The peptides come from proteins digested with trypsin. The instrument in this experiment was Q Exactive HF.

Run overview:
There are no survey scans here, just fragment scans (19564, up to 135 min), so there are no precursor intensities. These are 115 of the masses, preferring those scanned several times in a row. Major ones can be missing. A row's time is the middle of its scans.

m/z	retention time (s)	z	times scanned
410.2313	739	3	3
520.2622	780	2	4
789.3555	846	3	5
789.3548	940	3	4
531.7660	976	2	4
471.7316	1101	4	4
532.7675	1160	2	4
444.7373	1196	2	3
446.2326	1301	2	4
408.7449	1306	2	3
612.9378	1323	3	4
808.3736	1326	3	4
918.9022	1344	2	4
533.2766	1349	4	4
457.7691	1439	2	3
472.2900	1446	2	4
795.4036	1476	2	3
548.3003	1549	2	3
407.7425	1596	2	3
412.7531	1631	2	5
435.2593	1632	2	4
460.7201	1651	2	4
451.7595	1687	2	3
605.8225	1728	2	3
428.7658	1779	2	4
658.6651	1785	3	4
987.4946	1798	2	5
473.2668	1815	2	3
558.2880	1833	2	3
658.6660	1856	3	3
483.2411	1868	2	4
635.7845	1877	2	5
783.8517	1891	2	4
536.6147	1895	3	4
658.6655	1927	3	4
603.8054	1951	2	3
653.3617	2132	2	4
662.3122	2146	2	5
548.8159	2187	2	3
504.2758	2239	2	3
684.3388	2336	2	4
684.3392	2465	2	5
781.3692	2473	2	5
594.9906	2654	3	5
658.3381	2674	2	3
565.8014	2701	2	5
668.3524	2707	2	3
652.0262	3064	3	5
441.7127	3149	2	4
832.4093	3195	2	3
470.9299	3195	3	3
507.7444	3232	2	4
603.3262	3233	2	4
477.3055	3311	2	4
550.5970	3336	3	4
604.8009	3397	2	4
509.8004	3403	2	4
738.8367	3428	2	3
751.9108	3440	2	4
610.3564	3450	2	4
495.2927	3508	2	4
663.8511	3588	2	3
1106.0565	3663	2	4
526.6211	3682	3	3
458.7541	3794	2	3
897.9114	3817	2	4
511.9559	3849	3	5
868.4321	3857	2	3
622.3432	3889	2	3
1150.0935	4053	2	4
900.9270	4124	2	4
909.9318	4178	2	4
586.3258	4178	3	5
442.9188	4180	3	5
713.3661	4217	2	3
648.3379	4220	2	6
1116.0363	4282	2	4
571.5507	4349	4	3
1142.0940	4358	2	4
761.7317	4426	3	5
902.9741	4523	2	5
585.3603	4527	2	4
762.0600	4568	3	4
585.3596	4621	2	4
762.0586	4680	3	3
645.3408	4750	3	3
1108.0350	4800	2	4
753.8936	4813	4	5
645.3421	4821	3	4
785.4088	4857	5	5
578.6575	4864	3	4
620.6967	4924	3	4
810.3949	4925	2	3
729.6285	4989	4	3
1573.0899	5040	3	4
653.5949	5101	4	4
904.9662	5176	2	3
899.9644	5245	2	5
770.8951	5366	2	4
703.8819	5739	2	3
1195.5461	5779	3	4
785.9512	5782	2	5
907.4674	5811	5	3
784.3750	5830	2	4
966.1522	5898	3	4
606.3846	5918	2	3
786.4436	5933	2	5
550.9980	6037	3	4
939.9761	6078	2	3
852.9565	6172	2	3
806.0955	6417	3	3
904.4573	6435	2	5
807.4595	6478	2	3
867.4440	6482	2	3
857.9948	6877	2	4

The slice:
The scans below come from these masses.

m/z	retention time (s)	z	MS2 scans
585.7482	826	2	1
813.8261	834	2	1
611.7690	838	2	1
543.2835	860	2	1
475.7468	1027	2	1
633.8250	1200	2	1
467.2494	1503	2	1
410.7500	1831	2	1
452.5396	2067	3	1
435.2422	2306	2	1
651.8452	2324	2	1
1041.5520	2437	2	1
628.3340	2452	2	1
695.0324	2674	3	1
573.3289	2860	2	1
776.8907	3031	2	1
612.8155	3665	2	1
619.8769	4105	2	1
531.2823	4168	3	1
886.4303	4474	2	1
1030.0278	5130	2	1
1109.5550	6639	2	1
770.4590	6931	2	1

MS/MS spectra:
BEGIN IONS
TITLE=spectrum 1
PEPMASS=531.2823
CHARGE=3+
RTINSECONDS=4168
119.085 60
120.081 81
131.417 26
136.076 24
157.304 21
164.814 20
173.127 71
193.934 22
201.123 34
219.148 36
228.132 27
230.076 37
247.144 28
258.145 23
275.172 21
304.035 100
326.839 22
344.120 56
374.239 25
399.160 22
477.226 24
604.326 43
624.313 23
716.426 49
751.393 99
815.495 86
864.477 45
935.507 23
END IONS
Rank 1: SINDNIAIFTEVQK (0.99)
Explained peaks: y2 (275.172) | y3 (374.239) | y5 (604.326) | y6 (751.393) | y7 (864.477) | y8 (935.507) | b2 (201.123) | y2-NH3 (258.145) | a2 (173.127) | int IN (228.132) | int ND (230.076) | int NDN (344.120) | imm F (120.081)

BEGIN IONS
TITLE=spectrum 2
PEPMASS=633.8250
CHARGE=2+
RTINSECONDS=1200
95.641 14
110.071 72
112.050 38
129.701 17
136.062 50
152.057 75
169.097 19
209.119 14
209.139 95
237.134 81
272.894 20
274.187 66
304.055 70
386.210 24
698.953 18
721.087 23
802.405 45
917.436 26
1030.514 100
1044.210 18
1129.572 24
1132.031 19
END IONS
Rank 1: HVIDGQEVDVR (0.99)
Explained peaks: y2 (274.187) | y7 (802.405) | y8 (917.436) | y9 (1030.514) | y10 (1129.572) | b2 (237.134) | a2 (209.139) | imm H (110.071)

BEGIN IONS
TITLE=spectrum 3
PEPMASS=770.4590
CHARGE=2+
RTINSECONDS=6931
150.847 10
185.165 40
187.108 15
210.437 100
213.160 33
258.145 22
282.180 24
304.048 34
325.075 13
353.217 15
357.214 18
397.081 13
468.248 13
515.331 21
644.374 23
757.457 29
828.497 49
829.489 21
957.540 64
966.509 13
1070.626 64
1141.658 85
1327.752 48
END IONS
Rank 1: IVSVALEALENILR (0.99)
Explained peaks: y4 (515.331) | y5 (644.374) | y6 (757.457) | y7 (828.497) | y8 (957.540) | y9 (1070.626) | y10 (1141.658) | y12 (1327.752) | b2 (213.160) | b3-H2O (282.180) | a2 (185.165) | int VS (187.108) | int SVA (258.145) | int VSVA (357.214)

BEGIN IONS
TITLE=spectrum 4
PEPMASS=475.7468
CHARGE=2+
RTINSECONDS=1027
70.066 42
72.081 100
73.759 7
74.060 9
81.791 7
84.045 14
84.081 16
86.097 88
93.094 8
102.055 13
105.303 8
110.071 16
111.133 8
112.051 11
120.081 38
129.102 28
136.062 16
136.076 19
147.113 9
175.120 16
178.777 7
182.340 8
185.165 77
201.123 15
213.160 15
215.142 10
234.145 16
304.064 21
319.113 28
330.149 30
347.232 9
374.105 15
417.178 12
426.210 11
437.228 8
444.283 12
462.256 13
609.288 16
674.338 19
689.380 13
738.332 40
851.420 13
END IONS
Rank 1: VLEM[Oxidation]DISK (0.99)
Explained peaks: y1 (147.113) | y2 (234.145) | y3 (347.232) | y4 (462.256) | y5 (609.288) | y6 (738.332) | y7 (851.420) | y7++ (426.210) | b2 (213.160) | y1-H2O (129.102) | y6-CH4SO (674.338) | a2 (185.165) | int IS (201.123) | imm V (72.081) | imm E-H2O (84.045) | imm K-NH3 (84.081) | imm L/I (86.097) | imm E (102.055)

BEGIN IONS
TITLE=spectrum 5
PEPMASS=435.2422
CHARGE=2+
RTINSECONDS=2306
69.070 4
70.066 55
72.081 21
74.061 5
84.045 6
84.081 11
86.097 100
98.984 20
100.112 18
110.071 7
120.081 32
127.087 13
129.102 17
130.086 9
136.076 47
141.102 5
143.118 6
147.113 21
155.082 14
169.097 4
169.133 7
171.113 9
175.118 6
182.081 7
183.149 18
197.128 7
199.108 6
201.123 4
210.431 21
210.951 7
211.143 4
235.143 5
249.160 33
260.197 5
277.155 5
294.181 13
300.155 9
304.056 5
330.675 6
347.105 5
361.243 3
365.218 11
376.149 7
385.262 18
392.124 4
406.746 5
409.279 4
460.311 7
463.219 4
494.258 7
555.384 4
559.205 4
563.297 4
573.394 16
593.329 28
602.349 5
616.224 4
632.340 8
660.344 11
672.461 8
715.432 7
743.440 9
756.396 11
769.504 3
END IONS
Rank 1: IYVEAFK (0.99)
Explained peaks: y1 (147.113) | y2 (294.181) | y3 (365.218) | y4 (494.258) | y5 (593.329) | y6 (756.396) | b2 (277.155) | y1-H2O (129.102) | y1-NH3 (130.086) | a2 (249.160) | int VEA (300.155) | int YVEA (463.219) | imm V (72.081) | imm E-H2O (84.045) | imm K-NH3 (84.081) | imm L/I (86.097) | imm F (120.081) | imm Y (136.076)
Probable second peptide in the scan: TPVIVTLK, 2+, precursor 435.79. Ions: b2 (199.108) | y2 (260.197) | y3 (361.243) | y4 (460.311) | y5 (573.394) | y6 (672.461)

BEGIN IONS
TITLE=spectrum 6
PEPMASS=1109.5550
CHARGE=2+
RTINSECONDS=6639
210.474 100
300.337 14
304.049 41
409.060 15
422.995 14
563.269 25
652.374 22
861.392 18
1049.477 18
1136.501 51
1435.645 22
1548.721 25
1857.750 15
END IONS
Rank 1: GLTLEGVIDAISSDGNLSEEAK (0.60)
Explained peaks: y5 (563.269) | y10 (1049.477) | y11 (1136.501) | y14 (1435.645) | y15 (1548.721) | b7-H2O (652.374)

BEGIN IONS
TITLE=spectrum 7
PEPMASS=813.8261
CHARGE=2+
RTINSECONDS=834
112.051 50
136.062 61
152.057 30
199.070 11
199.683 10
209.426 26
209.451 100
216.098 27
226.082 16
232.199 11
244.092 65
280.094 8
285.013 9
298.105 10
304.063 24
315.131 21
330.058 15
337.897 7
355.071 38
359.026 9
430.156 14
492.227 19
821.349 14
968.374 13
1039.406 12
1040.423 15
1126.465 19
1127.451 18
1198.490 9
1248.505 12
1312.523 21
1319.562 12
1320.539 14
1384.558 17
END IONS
Rank 1: NEADASAM[Oxidation]DVDSEEK (0.99)
Explained peaks: y4 (492.227) | y7 (821.349) | y8 (968.374) | y9 (1039.406) | y10 (1126.465) | y12 (1312.523) | b2 (244.092) | b3 (315.131) | b4 (430.156) | y13-CH4SO (1319.562) | b2-H2O (226.082) | b3-NH3 (298.105) | a2 (216.098)

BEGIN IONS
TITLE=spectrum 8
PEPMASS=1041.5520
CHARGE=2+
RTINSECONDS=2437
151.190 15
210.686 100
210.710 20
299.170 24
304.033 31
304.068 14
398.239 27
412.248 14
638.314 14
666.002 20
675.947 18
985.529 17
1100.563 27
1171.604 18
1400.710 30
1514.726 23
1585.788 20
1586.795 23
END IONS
Rank 1: VAAGVVANGTAADAGVASTGVAPR (0.90)
Explained peaks: y12 (1100.563) | y13 (1171.604) | y16 (1400.710) | y18 (1585.788) | b4 (299.170) | b5 (398.239) | y18 isotope (1586.795)

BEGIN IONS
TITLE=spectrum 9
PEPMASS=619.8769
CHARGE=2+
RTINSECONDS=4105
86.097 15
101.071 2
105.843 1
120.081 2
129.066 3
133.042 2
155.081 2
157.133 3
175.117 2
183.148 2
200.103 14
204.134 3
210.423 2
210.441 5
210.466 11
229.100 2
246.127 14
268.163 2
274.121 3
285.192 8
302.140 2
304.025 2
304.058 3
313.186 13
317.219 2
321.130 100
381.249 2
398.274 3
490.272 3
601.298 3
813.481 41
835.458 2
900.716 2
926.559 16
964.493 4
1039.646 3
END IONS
Rank 1: GAAILPLRESIV (0.90)
Explained peaks: y7 (813.481) | y8 (926.559) | y9 (1039.646) | b2 (129.066) | b3 (200.103) | b4 (313.186) | a2 (101.071) | a4 (285.192) | imm L/I (86.097)

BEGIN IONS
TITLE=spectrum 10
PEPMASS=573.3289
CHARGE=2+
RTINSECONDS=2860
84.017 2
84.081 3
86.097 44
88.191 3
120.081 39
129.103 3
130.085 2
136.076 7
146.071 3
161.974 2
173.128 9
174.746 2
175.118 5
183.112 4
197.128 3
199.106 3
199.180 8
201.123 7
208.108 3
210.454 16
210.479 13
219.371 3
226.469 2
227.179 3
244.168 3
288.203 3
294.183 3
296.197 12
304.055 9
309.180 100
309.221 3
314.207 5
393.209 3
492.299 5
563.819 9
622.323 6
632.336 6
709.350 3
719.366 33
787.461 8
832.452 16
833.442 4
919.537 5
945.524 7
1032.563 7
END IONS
Rank 1: ISLISNTEIR (0.99)
Explained peaks: y1 (175.118) | y2 (288.203) | y5 (632.336) | y6 (719.366) | y7 (832.452) | y9 (1032.563) | b2 (201.123) | b3 (314.207) | b2-H2O (183.112) | b3-H2O (296.197) | a2 (173.128) | imm L/I (86.097)

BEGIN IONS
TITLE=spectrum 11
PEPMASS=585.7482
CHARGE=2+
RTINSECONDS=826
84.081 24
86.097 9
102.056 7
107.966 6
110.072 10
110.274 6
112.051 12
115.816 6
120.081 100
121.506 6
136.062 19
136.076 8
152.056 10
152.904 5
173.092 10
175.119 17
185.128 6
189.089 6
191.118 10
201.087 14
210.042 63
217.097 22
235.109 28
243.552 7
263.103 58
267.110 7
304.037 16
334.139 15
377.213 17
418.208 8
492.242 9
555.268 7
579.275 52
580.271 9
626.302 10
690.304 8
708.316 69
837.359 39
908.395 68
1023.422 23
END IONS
Rank 1: FDAEESDTTR (0.99)
Explained peaks: y1 (175.119) | y3 (377.213) | y4 (492.242) | y5 (579.275) | y6 (708.316) | y7 (837.359) | y8 (908.395) | y9 (1023.422) | b2 (263.103) | b3 (334.139) | y6-H2O (690.304) | a2 (235.109) | int AE-CO (173.092) | int AE (201.087) | imm E (102.056) | imm F (120.081)

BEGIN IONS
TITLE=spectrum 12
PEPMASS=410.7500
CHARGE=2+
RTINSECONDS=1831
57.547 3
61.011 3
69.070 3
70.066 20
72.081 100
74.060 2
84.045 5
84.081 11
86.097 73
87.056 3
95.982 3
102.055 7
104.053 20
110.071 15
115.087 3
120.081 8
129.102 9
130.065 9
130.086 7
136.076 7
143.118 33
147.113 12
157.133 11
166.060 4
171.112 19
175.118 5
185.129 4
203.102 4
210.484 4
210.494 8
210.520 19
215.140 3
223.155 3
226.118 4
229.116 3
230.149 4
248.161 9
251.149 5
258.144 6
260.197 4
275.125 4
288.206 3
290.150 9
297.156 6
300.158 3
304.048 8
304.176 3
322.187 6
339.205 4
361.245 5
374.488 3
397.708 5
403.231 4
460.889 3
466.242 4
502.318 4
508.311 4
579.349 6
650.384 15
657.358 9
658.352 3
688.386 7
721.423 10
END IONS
Rank 1: VAAAFLTK (0.99)
Explained peaks: y1 (147.113) | y2 (248.161) | y3 (361.245) | y4 (508.311) | y5 (579.349) | y6 (650.384) | y7 (721.423) | b2 (171.112) | y1-H2O (129.102) | y1-NH3 (130.086) | y2-H2O (230.149) | a2 (143.118) | int LT (215.140) | int AAF (290.150) | int AAFL (403.231) | imm V (72.081) | imm T (74.060) | imm K-NH3 (84.081) | imm L/I (86.097) | imm F (120.081)

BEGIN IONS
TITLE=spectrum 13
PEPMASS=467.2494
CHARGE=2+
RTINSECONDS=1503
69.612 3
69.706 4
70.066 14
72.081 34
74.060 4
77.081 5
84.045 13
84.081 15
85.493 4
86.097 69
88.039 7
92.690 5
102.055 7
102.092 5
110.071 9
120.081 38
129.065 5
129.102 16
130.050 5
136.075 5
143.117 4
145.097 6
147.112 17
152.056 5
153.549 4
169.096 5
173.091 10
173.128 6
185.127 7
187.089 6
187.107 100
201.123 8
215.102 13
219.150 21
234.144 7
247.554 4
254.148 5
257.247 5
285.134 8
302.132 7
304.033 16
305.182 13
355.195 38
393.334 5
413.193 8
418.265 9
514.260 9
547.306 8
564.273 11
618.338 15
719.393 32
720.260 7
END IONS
Rank 1: DVTAELASK (0.99)
Explained peaks: y1 (147.112) | y2 (234.144) | y3 (305.182) | y4 (418.265) | y5 (547.306) | y6 (618.338) | y7 (719.393) | b2 (215.102) | y1-H2O (129.102) | y4-NH3++ (201.123) | a1 (88.039) | a2 (187.107) | int TA-CO (145.097) | int TA (173.091) | int LA (185.127) | int TAE (302.132) | imm V (72.081) | imm T (74.060) | imm E-H2O (84.045) | imm K-NH3 (84.081) | imm L/I (86.097) | imm E (102.055)

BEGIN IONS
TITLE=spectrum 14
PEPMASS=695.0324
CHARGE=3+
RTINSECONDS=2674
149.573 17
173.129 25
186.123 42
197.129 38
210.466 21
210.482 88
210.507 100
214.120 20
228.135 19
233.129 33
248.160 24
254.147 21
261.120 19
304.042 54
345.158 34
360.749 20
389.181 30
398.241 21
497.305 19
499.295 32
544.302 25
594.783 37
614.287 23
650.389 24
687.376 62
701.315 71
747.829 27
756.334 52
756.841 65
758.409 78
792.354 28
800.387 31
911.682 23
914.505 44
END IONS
Rank 1: unidentified

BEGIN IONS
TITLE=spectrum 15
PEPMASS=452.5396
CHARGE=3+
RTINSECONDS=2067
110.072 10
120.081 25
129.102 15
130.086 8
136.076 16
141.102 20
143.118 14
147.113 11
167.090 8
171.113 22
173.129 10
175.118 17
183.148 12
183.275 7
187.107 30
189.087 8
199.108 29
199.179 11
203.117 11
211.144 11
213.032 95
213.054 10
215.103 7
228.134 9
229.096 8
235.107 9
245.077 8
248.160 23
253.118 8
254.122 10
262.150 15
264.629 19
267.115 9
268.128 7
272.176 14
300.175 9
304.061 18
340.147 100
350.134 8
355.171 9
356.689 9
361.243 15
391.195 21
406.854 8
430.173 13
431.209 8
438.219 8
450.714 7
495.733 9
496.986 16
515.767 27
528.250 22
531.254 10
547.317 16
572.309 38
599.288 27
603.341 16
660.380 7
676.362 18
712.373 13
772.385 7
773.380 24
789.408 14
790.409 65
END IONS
Rank 1: M[Oxidation]FADYLAHESR (0.99)
Explained peaks: y1 (175.118) | y2 (262.150) | y3 (391.195) | y4 (528.250) | y4++ (264.629) | y5 (599.288) | y6 (712.373) | y6++ (356.689) | y7++ (438.219) | y8++ (495.733) | y9++ (531.254) | a2 (267.115) | prec-CH4SO+++ (431.209) | int ADY (350.134) | imm H (110.072) | imm F (120.081) | imm Y (136.076)

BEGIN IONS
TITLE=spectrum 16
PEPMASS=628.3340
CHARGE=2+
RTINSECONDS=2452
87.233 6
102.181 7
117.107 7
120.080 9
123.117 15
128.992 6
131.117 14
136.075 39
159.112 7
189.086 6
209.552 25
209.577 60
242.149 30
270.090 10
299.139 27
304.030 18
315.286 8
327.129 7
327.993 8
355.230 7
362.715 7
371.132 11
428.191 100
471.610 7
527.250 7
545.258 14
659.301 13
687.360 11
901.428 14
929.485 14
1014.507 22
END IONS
Rank 1: IQLLENPDDAK (0.90)
Explained peaks: y5 (545.258) | y6 (659.301) | y8 (901.428) | y9 (1014.507) | b2 (242.149) | b3 (355.230) | y5-H2O (527.250)

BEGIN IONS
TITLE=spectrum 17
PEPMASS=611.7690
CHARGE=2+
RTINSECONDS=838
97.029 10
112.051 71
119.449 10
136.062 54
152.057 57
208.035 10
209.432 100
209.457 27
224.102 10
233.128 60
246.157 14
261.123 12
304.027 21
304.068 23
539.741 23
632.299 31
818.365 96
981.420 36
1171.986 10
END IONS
Rank 1: GSPYGEGEAEAR (0.90)
Explained peaks: y2 (246.157) | y6 (632.299) | y8 (818.365) | y9 (981.420) | y10++ (539.741) | b3-H2O (224.102)

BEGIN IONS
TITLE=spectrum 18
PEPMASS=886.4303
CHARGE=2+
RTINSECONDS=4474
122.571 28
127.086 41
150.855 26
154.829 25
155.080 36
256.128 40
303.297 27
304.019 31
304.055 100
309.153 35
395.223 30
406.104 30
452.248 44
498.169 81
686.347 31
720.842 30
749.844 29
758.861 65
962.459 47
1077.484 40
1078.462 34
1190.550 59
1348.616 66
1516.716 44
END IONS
Rank 1: GPTPAGTLDFEAYGFTK (0.99)
Explained peaks: y3 (395.223) | y4 (452.248) | y6 (686.347) | y8 (962.459) | y9 (1077.484) | y10 (1190.550) | y12 (1348.616) | y14 (1516.716) | y14++ (758.861) | b2 (155.080) | b3 (256.128) | y14-H2O++ (749.844) | a2 (127.086)

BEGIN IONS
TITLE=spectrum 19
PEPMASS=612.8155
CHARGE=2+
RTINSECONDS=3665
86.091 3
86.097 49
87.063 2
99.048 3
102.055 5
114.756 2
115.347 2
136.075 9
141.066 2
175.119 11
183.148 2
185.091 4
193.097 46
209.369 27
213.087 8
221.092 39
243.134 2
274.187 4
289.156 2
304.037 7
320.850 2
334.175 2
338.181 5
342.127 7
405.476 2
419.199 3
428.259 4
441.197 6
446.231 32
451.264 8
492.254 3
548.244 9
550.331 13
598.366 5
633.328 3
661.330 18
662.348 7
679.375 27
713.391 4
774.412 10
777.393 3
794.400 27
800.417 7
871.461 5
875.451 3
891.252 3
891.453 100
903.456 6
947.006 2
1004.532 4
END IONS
Rank 1: GYLPDEVLYR (0.99)
Explained peaks: y1 (175.119) | y2 (338.181) | y3 (451.264) | y4 (550.331) | y5 (679.375) | y6 (794.400) | y7 (891.453) | y7++ (446.231) | y8 (1004.532) | b2 (221.092) | b3 (334.175) | y5-NH3 (662.348) | a2 (193.097) | int PD-CO (185.091) | int PD (213.087) | int PDE (342.127) | int PDEV (441.197) | imm L/I (86.097) | imm E (102.055) | imm Y (136.075)
Probable second peptide in the scan: RFDEILEASDGIM[Oxidation]VAR, 3+, precursor 613.31. Ions: b3 (419.199) | y4 (492.254) | b4 (548.244) | b5 (661.330) | b6 (774.412) | y7 (777.393) | b7 (903.456)

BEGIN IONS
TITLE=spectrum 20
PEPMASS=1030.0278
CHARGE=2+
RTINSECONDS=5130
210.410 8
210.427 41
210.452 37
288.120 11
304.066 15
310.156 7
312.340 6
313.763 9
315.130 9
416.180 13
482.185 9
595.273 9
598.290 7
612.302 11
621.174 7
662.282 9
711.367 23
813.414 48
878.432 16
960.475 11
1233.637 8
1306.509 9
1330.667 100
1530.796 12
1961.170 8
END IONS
Rank 1: TGEQLTVPATTFPTFSFSK (0.90)
Explained peaks: y7 (813.414) | y8 (960.475) | y11 (1233.637) | y12 (1330.667) | y14 (1530.796) | b3 (288.120) | b4 (416.180) | y5-NH3 (598.290) | b6-H2O (612.302) | b7-H2O (711.367) | int GEQ (315.130)

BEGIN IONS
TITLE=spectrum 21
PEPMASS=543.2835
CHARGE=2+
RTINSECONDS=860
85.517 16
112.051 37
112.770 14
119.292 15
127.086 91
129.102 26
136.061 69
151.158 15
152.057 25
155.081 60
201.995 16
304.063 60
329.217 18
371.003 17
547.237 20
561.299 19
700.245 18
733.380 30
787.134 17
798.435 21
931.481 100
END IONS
Rank 1: GPPTTATVEGR (0.90)
Explained peaks: y5 (561.299) | y7 (733.380) | y9 (931.481) | b2 (155.081) | a2 (127.086)

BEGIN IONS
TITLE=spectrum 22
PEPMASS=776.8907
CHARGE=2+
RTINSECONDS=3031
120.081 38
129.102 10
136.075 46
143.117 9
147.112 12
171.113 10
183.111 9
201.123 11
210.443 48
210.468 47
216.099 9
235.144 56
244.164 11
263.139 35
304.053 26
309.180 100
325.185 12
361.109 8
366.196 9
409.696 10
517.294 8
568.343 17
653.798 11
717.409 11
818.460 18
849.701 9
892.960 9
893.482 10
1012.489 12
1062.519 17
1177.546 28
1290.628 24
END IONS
Rank 1: VYLDDETTVEQLK (0.99)
Explained peaks: y1 (147.112) | y4 (517.294) | y6 (717.409) | y7 (818.460) | y9 (1062.519) | y10 (1177.546) | y11 (1290.628) | b2 (263.139) | y1-H2O (129.102) | a2 (235.144) | imm Y (136.075)

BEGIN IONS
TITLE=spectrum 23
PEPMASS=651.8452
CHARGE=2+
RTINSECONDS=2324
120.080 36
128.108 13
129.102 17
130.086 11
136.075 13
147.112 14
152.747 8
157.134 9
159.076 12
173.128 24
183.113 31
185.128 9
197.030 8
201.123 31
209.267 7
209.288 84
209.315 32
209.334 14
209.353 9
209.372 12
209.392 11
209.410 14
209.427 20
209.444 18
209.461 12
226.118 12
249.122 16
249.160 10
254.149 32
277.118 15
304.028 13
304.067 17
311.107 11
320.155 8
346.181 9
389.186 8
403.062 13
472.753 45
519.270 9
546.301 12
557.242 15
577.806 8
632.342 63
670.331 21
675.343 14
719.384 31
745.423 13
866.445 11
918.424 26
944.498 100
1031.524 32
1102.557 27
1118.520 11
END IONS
Rank 1: VTASPQSLC[Carbamidomethyl]ALR (0.99)
Explained peaks: y4 (519.270) | y5 (632.342) | y6 (719.384) | y8 (944.498) | y8++ (472.753) | y9 (1031.524) | y10 (1102.557) | b2 (201.123) | b2-H2O (183.113) | b3-H2O (254.149) | a2 (173.128)

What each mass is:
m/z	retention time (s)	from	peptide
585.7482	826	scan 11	FDAEESDTTR
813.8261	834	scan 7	NEADASAM[Oxidation]DVDSEEK
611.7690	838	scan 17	GSPYGEGEAEAR
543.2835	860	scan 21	GPPTTATVEGR
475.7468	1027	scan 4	VLEM[Oxidation]DISK
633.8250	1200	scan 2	HVIDGQEVDVR
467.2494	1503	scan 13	DVTAELASK
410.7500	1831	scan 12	VAAAFLTK
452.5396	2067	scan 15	M[Oxidation]FADYLAHESR
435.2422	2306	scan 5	IYVEAFK
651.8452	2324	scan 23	VTASPQSLC[Carbamidomethyl]ALR
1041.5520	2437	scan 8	VAAGVVANGTAADAGVASTGVAPR
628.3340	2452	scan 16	IQLLENPDDAK
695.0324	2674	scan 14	unlabelled
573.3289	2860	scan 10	ISLISNTEIR
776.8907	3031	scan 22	VYLDDETTVEQLK
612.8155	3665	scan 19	GYLPDEVLYR
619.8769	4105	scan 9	GAAILPLRESIV
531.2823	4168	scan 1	SINDNIAIFTEVQK
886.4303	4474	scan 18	GPTPAGTLDFEAYGFTK
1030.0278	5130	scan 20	TGEQLTVPATTFPTFSFSK
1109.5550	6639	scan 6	GLTLEGVIDAISSDGNLSEEAK (uncertain)
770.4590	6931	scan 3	IVSVALEALENILR